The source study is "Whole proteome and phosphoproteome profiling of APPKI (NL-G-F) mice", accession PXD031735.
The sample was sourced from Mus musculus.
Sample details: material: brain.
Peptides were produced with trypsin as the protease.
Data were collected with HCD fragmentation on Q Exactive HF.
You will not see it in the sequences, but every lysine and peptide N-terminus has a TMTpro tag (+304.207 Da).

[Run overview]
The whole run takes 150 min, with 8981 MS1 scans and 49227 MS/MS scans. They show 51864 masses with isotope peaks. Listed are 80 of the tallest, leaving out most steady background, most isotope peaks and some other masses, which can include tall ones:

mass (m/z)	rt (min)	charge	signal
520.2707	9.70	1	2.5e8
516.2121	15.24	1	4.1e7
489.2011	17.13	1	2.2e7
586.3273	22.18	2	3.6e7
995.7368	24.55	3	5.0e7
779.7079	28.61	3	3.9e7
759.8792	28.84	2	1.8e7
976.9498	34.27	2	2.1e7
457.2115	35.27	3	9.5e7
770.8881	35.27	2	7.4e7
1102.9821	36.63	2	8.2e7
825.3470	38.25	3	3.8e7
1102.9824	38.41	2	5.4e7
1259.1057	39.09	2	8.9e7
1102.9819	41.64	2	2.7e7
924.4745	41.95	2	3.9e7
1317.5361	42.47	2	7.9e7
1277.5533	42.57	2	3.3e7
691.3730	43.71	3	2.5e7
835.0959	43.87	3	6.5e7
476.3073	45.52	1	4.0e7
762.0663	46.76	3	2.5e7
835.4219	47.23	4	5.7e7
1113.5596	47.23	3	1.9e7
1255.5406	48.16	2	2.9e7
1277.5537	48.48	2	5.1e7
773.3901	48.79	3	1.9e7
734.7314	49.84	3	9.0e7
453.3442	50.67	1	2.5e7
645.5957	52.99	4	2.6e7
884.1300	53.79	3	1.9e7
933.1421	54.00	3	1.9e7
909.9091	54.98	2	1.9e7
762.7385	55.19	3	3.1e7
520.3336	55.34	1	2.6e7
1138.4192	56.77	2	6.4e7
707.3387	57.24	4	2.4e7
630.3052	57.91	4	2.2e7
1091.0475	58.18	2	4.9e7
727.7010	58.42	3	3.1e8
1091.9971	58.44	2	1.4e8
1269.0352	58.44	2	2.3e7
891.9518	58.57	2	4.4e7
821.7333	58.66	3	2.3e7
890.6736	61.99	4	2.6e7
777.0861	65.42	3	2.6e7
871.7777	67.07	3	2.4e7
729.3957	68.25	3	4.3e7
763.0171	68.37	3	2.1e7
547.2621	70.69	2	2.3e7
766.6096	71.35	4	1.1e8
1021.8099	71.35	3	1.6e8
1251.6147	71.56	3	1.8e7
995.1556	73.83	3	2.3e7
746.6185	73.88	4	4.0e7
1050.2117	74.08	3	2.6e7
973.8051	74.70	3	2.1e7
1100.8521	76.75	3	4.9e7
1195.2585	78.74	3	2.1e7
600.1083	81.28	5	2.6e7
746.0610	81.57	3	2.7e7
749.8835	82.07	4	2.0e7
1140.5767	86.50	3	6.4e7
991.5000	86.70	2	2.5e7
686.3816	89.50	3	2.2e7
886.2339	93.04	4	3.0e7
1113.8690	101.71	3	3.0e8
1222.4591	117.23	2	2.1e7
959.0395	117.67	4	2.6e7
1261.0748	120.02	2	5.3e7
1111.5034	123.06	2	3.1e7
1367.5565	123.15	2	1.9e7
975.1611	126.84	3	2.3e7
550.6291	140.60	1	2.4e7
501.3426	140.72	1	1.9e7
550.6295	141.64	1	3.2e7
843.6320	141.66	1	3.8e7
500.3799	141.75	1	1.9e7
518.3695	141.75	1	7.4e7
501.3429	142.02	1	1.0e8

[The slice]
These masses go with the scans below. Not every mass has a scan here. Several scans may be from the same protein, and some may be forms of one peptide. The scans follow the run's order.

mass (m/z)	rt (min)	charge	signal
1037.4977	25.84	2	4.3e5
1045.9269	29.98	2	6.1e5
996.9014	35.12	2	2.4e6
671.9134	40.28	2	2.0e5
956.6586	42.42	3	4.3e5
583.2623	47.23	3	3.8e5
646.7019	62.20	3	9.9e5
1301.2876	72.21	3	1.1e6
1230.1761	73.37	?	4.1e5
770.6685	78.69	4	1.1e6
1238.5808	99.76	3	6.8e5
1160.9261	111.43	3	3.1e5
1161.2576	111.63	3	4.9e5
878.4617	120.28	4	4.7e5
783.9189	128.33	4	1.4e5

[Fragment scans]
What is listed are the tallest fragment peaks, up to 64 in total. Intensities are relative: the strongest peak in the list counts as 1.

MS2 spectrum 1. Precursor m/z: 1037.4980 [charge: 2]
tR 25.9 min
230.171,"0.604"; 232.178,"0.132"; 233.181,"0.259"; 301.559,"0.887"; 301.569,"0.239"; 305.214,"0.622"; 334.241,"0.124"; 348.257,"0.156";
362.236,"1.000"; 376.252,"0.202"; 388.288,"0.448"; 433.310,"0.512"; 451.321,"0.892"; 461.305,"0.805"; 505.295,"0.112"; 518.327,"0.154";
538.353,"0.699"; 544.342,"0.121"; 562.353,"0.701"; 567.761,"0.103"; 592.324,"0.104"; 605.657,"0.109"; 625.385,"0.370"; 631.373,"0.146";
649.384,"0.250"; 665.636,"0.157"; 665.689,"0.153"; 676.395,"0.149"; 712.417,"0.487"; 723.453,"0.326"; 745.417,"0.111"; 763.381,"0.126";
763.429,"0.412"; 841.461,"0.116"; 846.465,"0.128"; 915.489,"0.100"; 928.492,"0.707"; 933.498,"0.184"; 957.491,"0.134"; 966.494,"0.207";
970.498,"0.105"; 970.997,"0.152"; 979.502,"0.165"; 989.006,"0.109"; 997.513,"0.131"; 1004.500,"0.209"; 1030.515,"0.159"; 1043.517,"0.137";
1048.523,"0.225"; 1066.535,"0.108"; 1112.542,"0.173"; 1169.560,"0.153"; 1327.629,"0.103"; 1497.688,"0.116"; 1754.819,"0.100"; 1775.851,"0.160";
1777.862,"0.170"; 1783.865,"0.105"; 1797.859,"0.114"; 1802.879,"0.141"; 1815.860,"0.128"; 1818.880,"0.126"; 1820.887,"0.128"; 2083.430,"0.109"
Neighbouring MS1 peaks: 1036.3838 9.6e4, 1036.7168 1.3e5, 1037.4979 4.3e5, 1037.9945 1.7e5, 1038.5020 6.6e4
What each peak is:
ion	m/z
y1	451.321
y2	538.353
y3	625.385
y4	712.417
y5	841.461
y6	928.492
y7	1043.517
b1	362.236
b2	461.305
b3	562.353
b4	649.384
b5	763.429
y8-98	1112.542
y10-98	1327.629
b3-18	544.342
b4-18	631.373
b5-18	745.417
b6-18	846.465
b7-98	933.498
b8-98	1048.523
a1	334.241
a2	433.310
whole tag	305.214
Best match: GVTSNTS[Phospho]DSESSSK (good, 90%); alternatively GVTSNT[Phospho]SDSESSSK (speculative, 5%)

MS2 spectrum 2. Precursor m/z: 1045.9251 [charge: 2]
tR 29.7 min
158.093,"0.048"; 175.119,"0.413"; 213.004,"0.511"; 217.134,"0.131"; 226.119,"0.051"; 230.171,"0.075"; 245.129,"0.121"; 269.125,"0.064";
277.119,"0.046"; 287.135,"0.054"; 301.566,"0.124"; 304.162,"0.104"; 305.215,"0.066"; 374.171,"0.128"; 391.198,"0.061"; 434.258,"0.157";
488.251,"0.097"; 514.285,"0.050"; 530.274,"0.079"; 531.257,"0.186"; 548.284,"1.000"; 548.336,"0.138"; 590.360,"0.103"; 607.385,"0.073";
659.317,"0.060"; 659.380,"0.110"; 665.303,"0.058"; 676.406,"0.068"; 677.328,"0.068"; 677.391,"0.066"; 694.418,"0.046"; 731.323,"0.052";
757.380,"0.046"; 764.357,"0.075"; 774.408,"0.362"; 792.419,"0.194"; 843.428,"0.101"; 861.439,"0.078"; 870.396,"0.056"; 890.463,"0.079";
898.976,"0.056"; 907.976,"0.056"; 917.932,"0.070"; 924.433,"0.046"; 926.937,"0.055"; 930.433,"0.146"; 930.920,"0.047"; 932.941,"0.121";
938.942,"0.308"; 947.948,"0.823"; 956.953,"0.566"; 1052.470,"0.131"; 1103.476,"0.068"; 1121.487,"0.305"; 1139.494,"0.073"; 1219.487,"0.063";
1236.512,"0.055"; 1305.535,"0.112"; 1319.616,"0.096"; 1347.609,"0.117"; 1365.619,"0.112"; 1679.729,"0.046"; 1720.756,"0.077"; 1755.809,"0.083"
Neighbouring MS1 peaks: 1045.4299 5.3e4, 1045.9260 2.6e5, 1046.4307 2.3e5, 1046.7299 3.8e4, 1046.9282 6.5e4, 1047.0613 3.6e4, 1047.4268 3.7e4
What each peak is:
ion	m/z
y1	175.119
y2	304.162
y4	548.284
y5	677.328
y6	764.357
y10	1052.470
b1	434.258
b2	590.360
y1-17	158.093
y2-17	287.135
y4-18	530.274
y4-17	531.257
y5-18	659.317
y11-98	1121.487
y12-98	1236.512
b3-98	659.380
b4-98	774.408
internal-EPF	374.171
whole tag	305.215
Best match: ERS[Phospho]DS[Phospho]GGSSSEPFER (tentative, 55%); alternatively ERS[Phospho]DSGGSS[Phospho]SEPFER (speculative, 20%); alternatively ERS[Phospho]DSGGS[Phospho]SSEPFER (speculative, 15%); alternatively ERS[Phospho]DSGGSSS[Phospho]EPFER (speculative, 5%)

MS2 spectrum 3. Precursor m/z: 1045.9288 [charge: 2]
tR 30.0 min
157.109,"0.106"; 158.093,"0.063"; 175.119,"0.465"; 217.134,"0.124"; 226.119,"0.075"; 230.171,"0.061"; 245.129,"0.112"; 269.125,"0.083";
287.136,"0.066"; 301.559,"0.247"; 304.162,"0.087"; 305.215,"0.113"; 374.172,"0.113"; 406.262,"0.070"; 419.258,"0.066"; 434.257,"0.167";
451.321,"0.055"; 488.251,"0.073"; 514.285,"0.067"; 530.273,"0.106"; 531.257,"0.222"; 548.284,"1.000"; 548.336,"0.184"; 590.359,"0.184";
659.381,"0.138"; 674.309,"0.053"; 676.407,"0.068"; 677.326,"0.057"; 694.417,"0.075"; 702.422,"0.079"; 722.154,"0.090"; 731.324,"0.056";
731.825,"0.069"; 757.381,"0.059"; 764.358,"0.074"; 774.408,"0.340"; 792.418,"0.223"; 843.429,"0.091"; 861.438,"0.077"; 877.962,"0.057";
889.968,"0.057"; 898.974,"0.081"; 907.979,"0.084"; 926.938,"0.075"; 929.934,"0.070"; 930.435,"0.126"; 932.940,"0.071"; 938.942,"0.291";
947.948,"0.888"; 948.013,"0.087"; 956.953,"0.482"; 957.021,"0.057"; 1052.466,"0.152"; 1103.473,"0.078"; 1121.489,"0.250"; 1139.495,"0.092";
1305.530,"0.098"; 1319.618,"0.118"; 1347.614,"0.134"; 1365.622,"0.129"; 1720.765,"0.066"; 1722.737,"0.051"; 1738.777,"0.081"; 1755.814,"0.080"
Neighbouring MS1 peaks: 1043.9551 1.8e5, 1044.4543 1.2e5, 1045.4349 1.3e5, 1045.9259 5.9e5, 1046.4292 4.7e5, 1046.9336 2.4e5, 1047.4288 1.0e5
What each peak is:
ion	m/z
y1	175.119
y2	304.162
y4	548.284
y5	677.326
y6	764.358
y10	1052.466
b1	434.257
b2	590.359
y1-18	157.109
y1-17	158.093
y2-17	287.136
y4-18	530.273
y4-17	531.257
y11-98	1121.489
b3-98	659.381
b4-98	774.408
a1	406.262
internal-EPF	374.172
whole tag	305.215
Best match: ERS[Phospho]DS[Phospho]GGSSSEPFER (fair, 70%); alternatively ERS[Phospho]DSGGSS[Phospho]SEPFER (speculative, 15%); alternatively ERS[Phospho]DSGGS[Phospho]SSEPFER (speculative, 10%)

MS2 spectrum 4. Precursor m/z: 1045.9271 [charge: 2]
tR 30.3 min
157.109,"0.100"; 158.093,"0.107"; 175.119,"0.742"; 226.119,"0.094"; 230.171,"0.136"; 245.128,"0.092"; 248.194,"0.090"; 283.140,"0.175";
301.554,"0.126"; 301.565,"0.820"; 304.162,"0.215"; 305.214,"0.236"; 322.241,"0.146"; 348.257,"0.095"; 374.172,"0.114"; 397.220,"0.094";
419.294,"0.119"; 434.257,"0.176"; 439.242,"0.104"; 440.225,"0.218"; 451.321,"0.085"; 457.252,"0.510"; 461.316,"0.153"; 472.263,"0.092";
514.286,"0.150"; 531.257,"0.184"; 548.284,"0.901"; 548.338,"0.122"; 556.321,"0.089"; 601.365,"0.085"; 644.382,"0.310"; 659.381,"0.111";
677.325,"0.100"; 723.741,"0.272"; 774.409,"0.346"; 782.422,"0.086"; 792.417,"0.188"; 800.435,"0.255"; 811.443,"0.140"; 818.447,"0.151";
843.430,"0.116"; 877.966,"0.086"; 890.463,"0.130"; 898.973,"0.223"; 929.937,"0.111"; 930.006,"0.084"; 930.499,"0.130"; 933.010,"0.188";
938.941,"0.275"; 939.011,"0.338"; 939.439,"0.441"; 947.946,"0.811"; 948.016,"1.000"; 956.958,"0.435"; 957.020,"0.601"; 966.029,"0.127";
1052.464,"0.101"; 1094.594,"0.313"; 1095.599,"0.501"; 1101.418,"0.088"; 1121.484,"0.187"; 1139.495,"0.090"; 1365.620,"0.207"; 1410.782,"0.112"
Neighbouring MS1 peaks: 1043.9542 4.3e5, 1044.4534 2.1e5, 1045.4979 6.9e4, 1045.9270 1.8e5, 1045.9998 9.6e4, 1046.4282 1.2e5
What each peak is:
ion	m/z
y1	175.119
y2	304.162
y4	548.284
y5	677.325
y10	1052.464
b1	434.257
y1-18	157.109
y1-17	158.093
y4-17	531.257
y11-98	1121.484
b3-98	659.381
b4-98	774.409
internal-EPF	374.172
whole tag	305.214
Best match: ERS[Phospho]DS[Phospho]GGSSSEPFER (fair, 80%); alternatively ERS[Phospho]DSGGSSS[Phospho]EPFER (speculative, 5%)

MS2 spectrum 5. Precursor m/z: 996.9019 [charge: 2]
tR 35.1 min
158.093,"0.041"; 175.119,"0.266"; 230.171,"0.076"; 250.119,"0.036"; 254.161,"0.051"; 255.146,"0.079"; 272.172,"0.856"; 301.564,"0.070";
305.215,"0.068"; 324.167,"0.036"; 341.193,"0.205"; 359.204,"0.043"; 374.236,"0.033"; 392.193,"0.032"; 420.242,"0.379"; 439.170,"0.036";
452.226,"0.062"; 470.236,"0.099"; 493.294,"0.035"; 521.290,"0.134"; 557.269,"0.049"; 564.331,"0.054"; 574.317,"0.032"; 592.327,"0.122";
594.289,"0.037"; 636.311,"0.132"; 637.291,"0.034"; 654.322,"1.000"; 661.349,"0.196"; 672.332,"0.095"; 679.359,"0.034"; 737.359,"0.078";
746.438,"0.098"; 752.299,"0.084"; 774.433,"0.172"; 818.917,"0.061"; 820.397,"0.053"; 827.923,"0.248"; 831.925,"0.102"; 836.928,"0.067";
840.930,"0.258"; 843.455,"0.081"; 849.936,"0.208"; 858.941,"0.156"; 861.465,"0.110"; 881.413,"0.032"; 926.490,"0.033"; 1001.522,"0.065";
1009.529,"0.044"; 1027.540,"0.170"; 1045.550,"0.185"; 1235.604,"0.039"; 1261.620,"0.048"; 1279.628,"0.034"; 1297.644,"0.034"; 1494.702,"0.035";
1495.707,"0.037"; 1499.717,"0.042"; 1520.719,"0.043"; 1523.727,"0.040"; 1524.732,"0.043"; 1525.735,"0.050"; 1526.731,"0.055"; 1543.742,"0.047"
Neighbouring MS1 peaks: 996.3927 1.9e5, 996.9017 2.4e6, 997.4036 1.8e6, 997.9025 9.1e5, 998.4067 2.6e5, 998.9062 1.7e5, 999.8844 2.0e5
What each peak is:
ion	m/z
y1	175.119
y2	272.172
y3	439.170
y6	752.299
b1	420.242
b2	521.290
b3	592.327
b4	679.359
y1-17	158.093
y2-18	254.161
y2-17	255.146
y3-98	341.193
y4-98	470.236
y5-98	557.269
y6-98	654.322
b3-18	574.317
b4-18	661.349
b5-18	774.433
b6-98	861.465
a2	493.294
a3	564.331
whole tag	305.215
Best match: DTASLS[Phospho]TT[Phospho]PSES[Phospho]PR (tentative, 60%); alternatively DTAS[Phospho]LSTT[Phospho]PSES[Phospho]PR (speculative, 15%); alternatively DTASLST[Phospho]T[Phospho]PSES[Phospho]PR (speculative, 10%); alternatively DTASLS[Phospho]T[Phospho]TPSES[Phospho]PR (speculative, 5%)

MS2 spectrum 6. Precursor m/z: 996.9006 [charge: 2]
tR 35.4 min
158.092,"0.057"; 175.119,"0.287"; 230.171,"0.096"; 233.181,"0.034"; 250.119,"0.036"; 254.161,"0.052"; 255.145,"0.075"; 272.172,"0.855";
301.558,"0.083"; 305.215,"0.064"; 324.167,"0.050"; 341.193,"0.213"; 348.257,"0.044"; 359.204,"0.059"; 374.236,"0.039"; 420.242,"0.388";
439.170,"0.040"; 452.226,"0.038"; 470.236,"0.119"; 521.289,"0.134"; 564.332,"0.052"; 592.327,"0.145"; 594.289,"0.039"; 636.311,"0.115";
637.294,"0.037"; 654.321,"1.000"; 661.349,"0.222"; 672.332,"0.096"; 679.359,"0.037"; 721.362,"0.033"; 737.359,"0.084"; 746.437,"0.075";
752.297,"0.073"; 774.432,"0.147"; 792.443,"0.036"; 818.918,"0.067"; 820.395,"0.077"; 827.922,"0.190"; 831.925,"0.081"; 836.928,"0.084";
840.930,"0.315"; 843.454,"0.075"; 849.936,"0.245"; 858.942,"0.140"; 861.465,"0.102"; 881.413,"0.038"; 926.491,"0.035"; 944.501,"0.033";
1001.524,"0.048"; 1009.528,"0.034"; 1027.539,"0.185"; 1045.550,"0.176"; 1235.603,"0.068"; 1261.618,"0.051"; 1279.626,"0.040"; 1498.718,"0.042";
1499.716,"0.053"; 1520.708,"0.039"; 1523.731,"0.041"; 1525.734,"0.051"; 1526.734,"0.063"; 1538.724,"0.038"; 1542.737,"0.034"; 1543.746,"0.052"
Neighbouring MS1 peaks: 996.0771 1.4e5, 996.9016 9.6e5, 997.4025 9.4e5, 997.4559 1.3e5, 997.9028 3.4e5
What each peak is:
ion	m/z
y1	175.119
y2	272.172
y3	439.170
y6	752.297
b1	420.242
b2	521.289
b3	592.327
b4	679.359
b5	792.443
y1-17	158.092
y2-18	254.161
y2-17	255.145
y3-98	341.193
y4-98	470.236
y6-98	654.321
b4-18	661.349
b5-18	774.432
b6-98	861.465
a3	564.332
whole tag	305.215
Best match: DTASLS[Phospho]TT[Phospho]PSES[Phospho]PR (fair, 75%); alternatively DTASLST[Phospho]T[Phospho]PSES[Phospho]PR (speculative, 15%); alternatively DTASLS[Phospho]T[Phospho]TPSES[Phospho]PR (speculative, 10%)

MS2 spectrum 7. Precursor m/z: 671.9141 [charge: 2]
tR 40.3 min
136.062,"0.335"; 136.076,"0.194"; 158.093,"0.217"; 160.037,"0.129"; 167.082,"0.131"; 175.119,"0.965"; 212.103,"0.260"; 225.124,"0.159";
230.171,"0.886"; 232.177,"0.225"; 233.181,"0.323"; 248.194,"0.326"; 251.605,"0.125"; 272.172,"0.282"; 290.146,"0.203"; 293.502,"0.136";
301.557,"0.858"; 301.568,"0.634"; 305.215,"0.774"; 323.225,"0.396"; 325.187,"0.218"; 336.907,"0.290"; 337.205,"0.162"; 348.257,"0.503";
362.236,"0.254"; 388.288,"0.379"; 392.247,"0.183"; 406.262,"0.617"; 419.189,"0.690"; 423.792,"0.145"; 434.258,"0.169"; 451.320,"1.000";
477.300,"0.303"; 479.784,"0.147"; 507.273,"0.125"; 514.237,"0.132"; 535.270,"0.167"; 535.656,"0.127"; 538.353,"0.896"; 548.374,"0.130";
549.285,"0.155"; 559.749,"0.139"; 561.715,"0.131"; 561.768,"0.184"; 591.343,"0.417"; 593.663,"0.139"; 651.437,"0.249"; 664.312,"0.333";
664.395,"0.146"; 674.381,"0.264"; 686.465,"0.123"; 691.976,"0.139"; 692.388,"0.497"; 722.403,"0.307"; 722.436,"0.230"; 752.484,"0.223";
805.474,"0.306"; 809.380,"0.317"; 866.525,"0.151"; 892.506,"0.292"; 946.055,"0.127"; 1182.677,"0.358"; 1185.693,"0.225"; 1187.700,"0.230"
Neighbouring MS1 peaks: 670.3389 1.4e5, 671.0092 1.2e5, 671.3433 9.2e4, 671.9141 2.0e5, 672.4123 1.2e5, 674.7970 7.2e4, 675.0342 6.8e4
What each peak is:
ion	m/z
y1	451.320
y2	538.353
y3	651.437
y4	752.484
y5	866.525
b1	406.262
b2	477.300
b3	591.343
b4	692.388
b5	805.474
b6	892.506
b4-18	674.381
a4	664.395
whole tag	305.215
Best match: TANTISK (firm, 99%)

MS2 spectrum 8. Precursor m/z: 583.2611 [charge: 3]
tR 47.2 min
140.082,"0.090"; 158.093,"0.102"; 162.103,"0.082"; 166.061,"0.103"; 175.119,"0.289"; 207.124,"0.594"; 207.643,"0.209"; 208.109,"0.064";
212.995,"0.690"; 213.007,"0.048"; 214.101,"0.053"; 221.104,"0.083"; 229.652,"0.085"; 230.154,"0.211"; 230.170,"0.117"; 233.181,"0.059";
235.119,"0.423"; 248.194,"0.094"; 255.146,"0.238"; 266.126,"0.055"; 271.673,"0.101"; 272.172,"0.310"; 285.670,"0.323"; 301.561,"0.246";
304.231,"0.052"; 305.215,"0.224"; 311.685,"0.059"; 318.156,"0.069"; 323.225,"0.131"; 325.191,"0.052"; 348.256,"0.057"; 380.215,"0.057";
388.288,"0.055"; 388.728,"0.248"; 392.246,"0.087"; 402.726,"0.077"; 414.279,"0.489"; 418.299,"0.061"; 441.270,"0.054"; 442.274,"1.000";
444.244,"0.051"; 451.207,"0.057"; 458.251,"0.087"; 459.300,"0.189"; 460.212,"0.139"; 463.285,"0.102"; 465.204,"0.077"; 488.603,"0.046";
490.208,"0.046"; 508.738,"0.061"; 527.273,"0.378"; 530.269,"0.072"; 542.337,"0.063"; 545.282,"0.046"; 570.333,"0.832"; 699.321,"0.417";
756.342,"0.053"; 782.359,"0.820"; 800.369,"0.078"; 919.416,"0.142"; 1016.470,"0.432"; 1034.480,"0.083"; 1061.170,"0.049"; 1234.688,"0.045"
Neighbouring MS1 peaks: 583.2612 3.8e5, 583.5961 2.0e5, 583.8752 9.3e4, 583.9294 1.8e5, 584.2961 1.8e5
What each peak is:
ion	m/z
y1	175.119
y2	272.172
y3	458.251
b1	442.274
b2	570.333
b2^2	285.670
b4^2	402.726
y1-17	158.093
y2-17	255.146
y4-98	527.273
y6-98	699.321
b3-18^2	325.191
a1	414.279
a2	542.337
whole tag	305.215
Best match: HQPHM[Oxidation]GDS[Phospho]WPR (good, 90%)

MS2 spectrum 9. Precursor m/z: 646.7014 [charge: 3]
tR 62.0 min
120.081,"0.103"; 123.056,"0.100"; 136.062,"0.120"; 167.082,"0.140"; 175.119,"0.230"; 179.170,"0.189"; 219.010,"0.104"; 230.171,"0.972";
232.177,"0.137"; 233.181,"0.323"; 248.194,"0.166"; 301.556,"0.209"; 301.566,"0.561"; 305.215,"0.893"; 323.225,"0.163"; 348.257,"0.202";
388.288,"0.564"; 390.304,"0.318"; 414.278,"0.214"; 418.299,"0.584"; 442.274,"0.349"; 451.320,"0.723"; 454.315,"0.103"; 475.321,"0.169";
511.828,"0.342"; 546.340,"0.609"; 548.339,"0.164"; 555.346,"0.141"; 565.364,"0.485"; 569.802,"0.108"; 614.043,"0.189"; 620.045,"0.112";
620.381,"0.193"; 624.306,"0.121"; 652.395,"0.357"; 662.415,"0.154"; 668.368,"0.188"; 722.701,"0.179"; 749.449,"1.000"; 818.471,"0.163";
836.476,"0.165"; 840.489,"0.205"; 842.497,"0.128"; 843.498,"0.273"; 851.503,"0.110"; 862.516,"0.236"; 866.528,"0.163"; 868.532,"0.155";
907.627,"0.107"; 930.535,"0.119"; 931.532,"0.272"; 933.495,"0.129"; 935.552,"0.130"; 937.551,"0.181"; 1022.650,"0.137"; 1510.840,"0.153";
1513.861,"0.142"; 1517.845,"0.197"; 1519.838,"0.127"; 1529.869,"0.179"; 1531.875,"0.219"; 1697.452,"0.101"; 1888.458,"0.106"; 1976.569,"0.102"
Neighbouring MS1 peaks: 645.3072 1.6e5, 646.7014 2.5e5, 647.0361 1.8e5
What each peak is:
ion	m/z
y1	451.320
y2	565.364
y3	652.395
y4	749.449
b1	418.299
b2	475.321
b3	907.627
b3^2	454.315
b4	1022.650
b4^2	511.828
y2-17	548.339
y5-98	818.471
y6-98	933.495
b5-98^2	546.340
a1	390.304
precursor-98^3	614.043
whole tag	305.215
Best match: LGKDS[Phospho]PSNK (firm, 99%)

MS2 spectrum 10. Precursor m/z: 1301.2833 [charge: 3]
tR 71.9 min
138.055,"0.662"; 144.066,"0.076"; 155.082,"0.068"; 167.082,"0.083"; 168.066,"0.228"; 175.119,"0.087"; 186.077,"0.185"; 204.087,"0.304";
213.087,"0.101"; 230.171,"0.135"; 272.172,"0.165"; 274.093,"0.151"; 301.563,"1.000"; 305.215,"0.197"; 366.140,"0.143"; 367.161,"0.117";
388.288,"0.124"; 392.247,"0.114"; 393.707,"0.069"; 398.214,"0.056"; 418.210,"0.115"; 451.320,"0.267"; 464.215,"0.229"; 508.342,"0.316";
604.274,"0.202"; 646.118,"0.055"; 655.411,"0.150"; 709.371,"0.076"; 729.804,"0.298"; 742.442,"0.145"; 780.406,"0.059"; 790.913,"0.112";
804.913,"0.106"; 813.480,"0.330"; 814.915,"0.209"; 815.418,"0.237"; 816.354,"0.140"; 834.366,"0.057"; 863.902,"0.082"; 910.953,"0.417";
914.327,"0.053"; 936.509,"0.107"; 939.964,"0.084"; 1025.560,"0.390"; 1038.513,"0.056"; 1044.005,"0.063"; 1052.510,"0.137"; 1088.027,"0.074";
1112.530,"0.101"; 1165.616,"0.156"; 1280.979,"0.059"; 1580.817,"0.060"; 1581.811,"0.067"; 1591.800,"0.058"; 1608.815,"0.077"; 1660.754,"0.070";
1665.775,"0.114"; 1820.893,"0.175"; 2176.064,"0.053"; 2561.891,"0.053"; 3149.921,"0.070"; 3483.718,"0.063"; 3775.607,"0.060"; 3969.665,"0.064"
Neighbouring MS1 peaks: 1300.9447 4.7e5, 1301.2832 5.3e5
What each peak is:
ion	m/z
y1	451.320
y2	508.342
y3	655.411
y4	742.442
y5	813.480
y7	1025.560
y14^2	863.902
b1	392.247
b4	709.371
b5	780.406
b6	936.509
b14	1608.815
b14^2	804.913
b16	1820.893
b16^2	910.953
b19^2	1052.510
b20^2	1088.027
y9-98	1165.616
y14-98^2	814.915
b14-17	1591.800
b19-17^2	1044.005
a14	1580.817
internal-PDGP	367.161
internal-PPGPD	464.215
whole tag	305.215
y14-98^2+i	815.418
a14+i	1581.811
Best match: SSTEARPGTSTAGTPDGPEAPPGPDAS[Phospho]PDASFGK as its M+1 isotope (good, 90%)

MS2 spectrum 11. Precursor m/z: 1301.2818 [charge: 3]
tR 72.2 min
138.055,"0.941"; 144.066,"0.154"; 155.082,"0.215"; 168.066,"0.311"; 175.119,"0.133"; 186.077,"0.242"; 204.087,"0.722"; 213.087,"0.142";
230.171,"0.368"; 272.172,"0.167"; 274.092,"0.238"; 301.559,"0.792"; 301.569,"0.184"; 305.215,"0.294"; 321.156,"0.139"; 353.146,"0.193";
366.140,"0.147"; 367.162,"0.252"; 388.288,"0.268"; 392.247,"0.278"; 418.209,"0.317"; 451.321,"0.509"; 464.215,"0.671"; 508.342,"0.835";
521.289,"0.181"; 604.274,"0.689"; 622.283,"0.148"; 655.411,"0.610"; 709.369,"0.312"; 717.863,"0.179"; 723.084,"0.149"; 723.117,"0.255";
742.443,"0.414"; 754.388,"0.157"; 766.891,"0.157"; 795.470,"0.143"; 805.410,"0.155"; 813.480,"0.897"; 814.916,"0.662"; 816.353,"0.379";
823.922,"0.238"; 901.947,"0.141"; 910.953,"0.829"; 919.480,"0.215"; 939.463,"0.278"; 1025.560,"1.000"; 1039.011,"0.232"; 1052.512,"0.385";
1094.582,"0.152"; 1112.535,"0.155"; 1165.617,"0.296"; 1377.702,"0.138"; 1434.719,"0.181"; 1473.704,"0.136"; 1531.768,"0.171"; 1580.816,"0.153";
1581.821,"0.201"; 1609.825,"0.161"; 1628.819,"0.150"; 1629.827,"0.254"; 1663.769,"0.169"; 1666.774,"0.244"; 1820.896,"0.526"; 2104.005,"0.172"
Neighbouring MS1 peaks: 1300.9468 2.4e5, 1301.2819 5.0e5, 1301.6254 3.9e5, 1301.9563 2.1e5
What each peak is:
ion	m/z
y1	451.321
y2	508.342
y3	655.411
y4	742.443
y5	813.480
y7	1025.560
b1	392.247
b4	709.369
b13^2	754.388
b16	1820.896
b16^2	910.953
b17^2	939.463
b19	2104.005
b19^2	1052.512
y5-18	795.470
y8-98	1094.582
y9-98	1165.617
y11-98	1377.702
y12-98	1434.719
y12-98^2	717.863
y13-98	1531.768
y14-98	1628.819
y14-98^2	814.916
b6-17	919.480
b16-18^2	901.947
internal-PG	155.082
internal-PD	213.087
internal-PDGP	367.162
internal-PPGPD	464.215
whole tag	305.215
y14-98+i	1629.827
Best match: SSTEARPGTSTAGTPDGPEAPPGPDAS[Phospho]PDASFGK as its M+1 isotope (good, 90%)

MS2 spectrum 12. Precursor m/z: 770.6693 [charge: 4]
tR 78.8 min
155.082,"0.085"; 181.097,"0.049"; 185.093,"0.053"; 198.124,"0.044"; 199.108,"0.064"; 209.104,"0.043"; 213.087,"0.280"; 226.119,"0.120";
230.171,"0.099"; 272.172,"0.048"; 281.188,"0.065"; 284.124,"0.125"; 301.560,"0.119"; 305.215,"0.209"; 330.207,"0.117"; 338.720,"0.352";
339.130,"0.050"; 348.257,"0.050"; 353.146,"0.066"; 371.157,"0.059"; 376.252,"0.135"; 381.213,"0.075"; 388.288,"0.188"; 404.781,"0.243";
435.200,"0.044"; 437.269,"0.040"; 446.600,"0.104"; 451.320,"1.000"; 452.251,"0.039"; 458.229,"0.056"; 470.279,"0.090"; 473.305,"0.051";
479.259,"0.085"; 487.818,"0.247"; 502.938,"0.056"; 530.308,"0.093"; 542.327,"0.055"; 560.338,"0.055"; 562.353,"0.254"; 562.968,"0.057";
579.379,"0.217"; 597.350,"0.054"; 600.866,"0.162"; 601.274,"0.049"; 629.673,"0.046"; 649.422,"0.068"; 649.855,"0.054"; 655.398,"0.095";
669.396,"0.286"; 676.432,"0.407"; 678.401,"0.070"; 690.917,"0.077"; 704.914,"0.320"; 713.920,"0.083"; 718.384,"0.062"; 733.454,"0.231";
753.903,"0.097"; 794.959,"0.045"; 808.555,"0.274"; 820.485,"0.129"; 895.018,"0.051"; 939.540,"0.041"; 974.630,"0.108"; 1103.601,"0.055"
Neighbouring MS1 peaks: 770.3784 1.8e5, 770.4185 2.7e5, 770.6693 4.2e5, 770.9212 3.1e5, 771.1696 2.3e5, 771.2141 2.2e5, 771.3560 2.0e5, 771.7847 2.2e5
What each peak is:
ion	m/z
y1	451.320
y2	579.379
y3	676.432
y3^2	338.720
y4	733.454
y5	820.485
y8	1103.601
b1	376.252
b2	808.555
b2^2	404.781
b6^2	649.855
b7^2	718.384
b7^3	479.259
b8^2	753.903
b8^3	502.938
y2-17	562.353
y3-17^2	330.207
b4-98	974.630
b4-98^2	487.818
b6-98^2	600.866
b7-98^2	669.396
b8-98^2	704.914
b13-98^2	939.540
a1	348.257
internal-GP	155.082
internal-PT-18	181.097
internal-PD-28	185.093
internal-PQ-28	198.124
internal-PT	199.108
internal-HA	209.104
internal-PD	213.087
internal-PQ	226.119
internal-APD	284.124
internal-SAPD	371.157
internal-PEHA	435.200
whole tag	305.215
Best match: AKPS[Phospho]PEHAPTISAPDASGPQK as its M+1 isotope (firm, 99%)

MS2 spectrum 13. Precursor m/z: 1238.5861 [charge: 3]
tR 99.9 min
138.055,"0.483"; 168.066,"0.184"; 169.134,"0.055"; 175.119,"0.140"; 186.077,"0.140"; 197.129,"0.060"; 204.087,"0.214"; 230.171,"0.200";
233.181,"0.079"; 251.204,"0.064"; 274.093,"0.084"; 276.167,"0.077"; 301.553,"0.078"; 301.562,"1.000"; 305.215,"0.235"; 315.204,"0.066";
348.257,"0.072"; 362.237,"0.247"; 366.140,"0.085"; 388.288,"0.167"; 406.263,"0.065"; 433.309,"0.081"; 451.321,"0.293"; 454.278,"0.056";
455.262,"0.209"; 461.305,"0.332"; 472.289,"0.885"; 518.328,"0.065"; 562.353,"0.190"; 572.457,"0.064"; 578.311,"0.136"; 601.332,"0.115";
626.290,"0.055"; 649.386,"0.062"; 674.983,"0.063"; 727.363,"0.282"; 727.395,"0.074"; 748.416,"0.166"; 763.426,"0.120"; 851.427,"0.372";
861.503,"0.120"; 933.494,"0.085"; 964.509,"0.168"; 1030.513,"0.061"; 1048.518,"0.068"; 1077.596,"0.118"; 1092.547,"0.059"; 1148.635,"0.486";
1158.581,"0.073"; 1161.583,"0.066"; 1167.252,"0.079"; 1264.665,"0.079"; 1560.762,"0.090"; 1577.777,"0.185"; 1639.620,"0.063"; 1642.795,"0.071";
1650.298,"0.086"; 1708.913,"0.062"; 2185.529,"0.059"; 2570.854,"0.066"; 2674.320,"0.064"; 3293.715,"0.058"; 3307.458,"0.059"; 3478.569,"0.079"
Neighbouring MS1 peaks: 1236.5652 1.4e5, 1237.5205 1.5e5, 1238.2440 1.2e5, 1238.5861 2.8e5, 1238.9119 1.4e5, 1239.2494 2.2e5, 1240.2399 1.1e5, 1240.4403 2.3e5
What each peak is:
ion	m/z
y1	175.119
y2	276.167
y4	472.289
y5	601.332
y7	851.427
y8	964.509
y9	1077.596
y10	1148.635
y14	1577.777
b1	362.237
b2	461.305
b3	562.353
b4	649.386
b5	763.426
y4-18	454.278
y4-17	455.262
y14-17	1560.762
b7-98	933.494
b8-98	1048.518
a2	433.309
internal-PV-28	169.134
internal-PV	197.129
whole tag	305.215
Best match: GVTSNT[Phospho]SDS[Phospho]ESSSKGQEDAILSYEPVTR as its M+1 isotope (speculative, 15%); alternatively GVTSNTS[Phospho]DS[Phospho]ESSSKGQEDAILSYEPVTR as its M+1 isotope (speculative, 10%); alternatively GVTSNT[Phospho]SDSES[Phospho]SSKGQEDAILSYEPVTR as its M+1 isotope (speculative, 10%); alternatively GVTSNT[Phospho]SDSESS[Phospho]SKGQEDAILSYEPVTR as its M+1 isotope (speculative, 10%)

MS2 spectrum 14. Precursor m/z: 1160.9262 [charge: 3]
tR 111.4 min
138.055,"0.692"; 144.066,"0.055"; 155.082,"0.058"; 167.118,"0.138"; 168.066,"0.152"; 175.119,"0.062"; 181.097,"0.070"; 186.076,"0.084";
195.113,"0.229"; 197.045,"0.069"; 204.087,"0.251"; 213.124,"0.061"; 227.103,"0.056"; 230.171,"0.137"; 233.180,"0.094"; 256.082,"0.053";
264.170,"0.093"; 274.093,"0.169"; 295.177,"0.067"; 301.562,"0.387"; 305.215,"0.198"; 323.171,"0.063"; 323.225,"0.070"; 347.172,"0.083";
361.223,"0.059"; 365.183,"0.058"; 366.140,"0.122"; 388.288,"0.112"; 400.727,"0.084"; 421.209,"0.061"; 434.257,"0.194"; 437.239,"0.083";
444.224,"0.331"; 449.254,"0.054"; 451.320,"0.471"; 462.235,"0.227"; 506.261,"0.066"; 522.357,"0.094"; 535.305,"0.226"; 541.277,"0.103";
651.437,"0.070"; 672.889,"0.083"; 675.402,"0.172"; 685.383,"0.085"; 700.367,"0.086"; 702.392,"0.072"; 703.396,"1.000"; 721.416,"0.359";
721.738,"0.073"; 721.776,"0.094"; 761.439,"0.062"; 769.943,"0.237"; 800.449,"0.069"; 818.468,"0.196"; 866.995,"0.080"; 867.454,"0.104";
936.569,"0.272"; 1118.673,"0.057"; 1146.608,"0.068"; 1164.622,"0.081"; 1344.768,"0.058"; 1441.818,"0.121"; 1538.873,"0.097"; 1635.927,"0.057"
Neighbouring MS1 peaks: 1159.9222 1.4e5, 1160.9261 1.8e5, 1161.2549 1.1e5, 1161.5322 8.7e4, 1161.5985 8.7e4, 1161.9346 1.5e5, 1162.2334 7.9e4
What each peak is:
ion	m/z
y1	451.320
y3	651.437
y6	936.569
y13^2	867.454
b1	434.257
b2	535.305
b4	703.396
b5	800.449
y8-98	1118.673
y10-98	1344.768
y10-98^2	672.889
y11-98	1441.818
y11-98^2	721.416
y12-98	1538.873
y12-98^2	769.943
y13-98	1635.927
y13-98^2	818.468
y14-98^2	866.995
b4-18	685.383
b9-98	1164.622
a4	675.402
internal-PP-28	167.118
internal-PP	195.113
internal-PE	227.103
internal-PPPE	421.209
internal-PPEI	437.239
whole tag	305.215
Best match: ETPAPPPST[Phospho]PPPPPPPPPEIS[Phospho]PSTSLK (fair, 70%); alternatively ETPAPPPS[Phospho]TPPPPPPPPPEIS[Phospho]PSTSLK (speculative, 25%)

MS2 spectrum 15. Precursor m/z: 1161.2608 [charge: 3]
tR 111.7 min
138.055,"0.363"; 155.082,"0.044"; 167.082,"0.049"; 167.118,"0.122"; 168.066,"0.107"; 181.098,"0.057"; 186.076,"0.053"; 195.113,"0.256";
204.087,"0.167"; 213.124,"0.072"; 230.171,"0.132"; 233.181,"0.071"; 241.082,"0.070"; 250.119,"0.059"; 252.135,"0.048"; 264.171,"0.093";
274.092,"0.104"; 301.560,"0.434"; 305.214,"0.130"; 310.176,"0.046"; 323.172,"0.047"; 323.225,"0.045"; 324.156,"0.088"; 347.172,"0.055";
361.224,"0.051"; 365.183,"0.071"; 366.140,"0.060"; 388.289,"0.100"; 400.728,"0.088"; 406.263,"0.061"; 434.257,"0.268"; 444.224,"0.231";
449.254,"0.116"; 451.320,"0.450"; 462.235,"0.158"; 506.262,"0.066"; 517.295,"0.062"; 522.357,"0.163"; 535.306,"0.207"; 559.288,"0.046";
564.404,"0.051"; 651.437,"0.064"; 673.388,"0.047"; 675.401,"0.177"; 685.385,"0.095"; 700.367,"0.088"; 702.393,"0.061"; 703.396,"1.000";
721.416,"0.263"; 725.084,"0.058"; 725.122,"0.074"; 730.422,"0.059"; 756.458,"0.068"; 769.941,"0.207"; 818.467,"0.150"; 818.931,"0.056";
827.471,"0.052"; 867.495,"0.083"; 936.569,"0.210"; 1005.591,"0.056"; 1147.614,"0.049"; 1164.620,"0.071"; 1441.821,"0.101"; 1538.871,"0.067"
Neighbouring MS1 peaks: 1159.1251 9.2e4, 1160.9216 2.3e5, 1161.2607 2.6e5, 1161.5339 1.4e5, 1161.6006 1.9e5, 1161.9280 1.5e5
What each peak is:
ion	m/z
y1	451.320
y2	564.404
y3	651.437
y6	936.569
y12^2	818.931
b1	434.257
b2	535.306
b4	703.396
y7-98	1005.591
y11-98	1441.821
y11-98^2	721.416
y12-98	1538.871
y12-98^2	769.941
y13-98^2	818.467
b2-18	517.295
b4-18	685.385
b9-98	1164.620
a1	406.263
a4	675.401
internal-PP-28	167.118
internal-PP	195.113
internal-PPE	324.156
whole tag	305.214
Best match: ETPAPPPST[Phospho]PPPPPPPPPEIS[Phospho]PSTSLK as its M+1 isotope (fair, 65%); alternatively ETPAPPPS[Phospho]TPPPPPPPPPEIS[Phospho]PSTSLK as its M+1 isotope (speculative, 25%)

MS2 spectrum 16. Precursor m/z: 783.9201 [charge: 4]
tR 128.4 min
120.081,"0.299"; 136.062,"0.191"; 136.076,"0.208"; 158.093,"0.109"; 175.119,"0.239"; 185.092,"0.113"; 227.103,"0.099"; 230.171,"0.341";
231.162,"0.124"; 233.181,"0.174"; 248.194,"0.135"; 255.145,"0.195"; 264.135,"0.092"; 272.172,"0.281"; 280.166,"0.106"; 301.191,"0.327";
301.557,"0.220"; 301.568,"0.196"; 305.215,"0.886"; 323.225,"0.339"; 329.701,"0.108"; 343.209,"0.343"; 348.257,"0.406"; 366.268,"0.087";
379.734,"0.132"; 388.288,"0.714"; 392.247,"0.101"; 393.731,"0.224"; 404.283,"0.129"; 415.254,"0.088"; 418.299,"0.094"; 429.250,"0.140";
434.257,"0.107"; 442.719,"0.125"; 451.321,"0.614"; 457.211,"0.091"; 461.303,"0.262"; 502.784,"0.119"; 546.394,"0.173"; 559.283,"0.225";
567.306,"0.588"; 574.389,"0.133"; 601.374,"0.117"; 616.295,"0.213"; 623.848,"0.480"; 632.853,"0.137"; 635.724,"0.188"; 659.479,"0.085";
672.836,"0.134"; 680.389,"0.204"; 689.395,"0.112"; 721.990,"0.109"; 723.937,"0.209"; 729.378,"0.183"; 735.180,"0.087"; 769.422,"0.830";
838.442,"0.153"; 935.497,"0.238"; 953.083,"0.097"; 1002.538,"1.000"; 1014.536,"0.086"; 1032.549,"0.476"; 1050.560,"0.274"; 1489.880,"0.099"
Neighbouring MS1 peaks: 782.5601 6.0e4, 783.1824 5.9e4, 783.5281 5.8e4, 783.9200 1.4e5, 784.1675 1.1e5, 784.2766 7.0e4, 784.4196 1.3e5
What each peak is:
ion	m/z
y1	175.119
y2	272.172
y3	343.209
y5	559.283
y7	769.422
b1^2	231.162
b5^2	442.719
b8^2	616.295
b9^2	672.836
b10^2	729.378
y1-17	158.093
y2-17	255.145
y9-98	935.497
y10-98	1032.549
b3-98	601.374
b3-98^2	301.191
b4-98^2	329.701
b5-98^2	393.731
b6-98^2	429.250
b7-98^2	502.784
b8-98^2	567.306
b9-98^2	623.848
b10-98^2	680.389
b12-98^2	953.083
internal-LK	546.394
internal-ILK	659.479
F immonium	120.081
whole tag	305.215
Best match: RAS[Phospho]GQAFELILKPPS[Phospho]PISEAPR (firm, 99%)

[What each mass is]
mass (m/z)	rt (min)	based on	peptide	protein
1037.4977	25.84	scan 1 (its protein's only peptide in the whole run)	GVTSNTS[Phospho]DSESSSK (site uncertain)	Dlg3 (rests on one peptide)
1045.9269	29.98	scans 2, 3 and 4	ERS[Phospho]DS[Phospho]GGSSSEPFER (site uncertain)	Prrc2a
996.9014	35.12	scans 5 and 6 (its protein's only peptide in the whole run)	DTASLS[Phospho]TT[Phospho]PSES[Phospho]PR (site uncertain)	Gphn (rests on one peptide)
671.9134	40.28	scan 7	TANTISK	Prkcb (or a close relative)
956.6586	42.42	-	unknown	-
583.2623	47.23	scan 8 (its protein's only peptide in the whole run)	HQPHM[Oxidation]GDS[Phospho]WPR	Gsg1l (rests on one peptide)
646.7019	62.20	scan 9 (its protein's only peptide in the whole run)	LGKDS[Phospho]PSNK	Plxna4 (or a close relative) (rests on one peptide)
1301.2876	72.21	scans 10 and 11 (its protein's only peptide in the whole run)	SSTEARPGTSTAGTPDGPEAPPGPDAS[Phospho]PDASFGK as its M+1 isotope	Pitpnm1 (rests on one peptide)
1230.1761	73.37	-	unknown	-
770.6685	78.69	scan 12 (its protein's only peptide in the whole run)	AKPS[Phospho]PEHAPTISAPDASGPQK as its M+1 isotope	Pex19 (rests on one peptide)
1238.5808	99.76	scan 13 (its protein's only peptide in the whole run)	GVTSNT[Phospho]SDS[Phospho]ESSSKGQEDAILSYEPVTR as its M+1 isotope (only a guess)	Dlg3, if the peptide is right (rests on one peptide)
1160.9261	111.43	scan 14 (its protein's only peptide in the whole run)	ETPAPPPST[Phospho]PPPPPPPPPEIS[Phospho]PSTSLK (site uncertain)	Kank4 (rests on one peptide)
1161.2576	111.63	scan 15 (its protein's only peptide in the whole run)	ETPAPPPST[Phospho]PPPPPPPPPEIS[Phospho]PSTSLK as its M+1 isotope (site uncertain)	Kank4 (rests on one peptide)
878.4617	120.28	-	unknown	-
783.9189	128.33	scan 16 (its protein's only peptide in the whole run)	RAS[Phospho]GQAFELILKPPS[Phospho]PISEAPR	Stmn2 (rests on one peptide)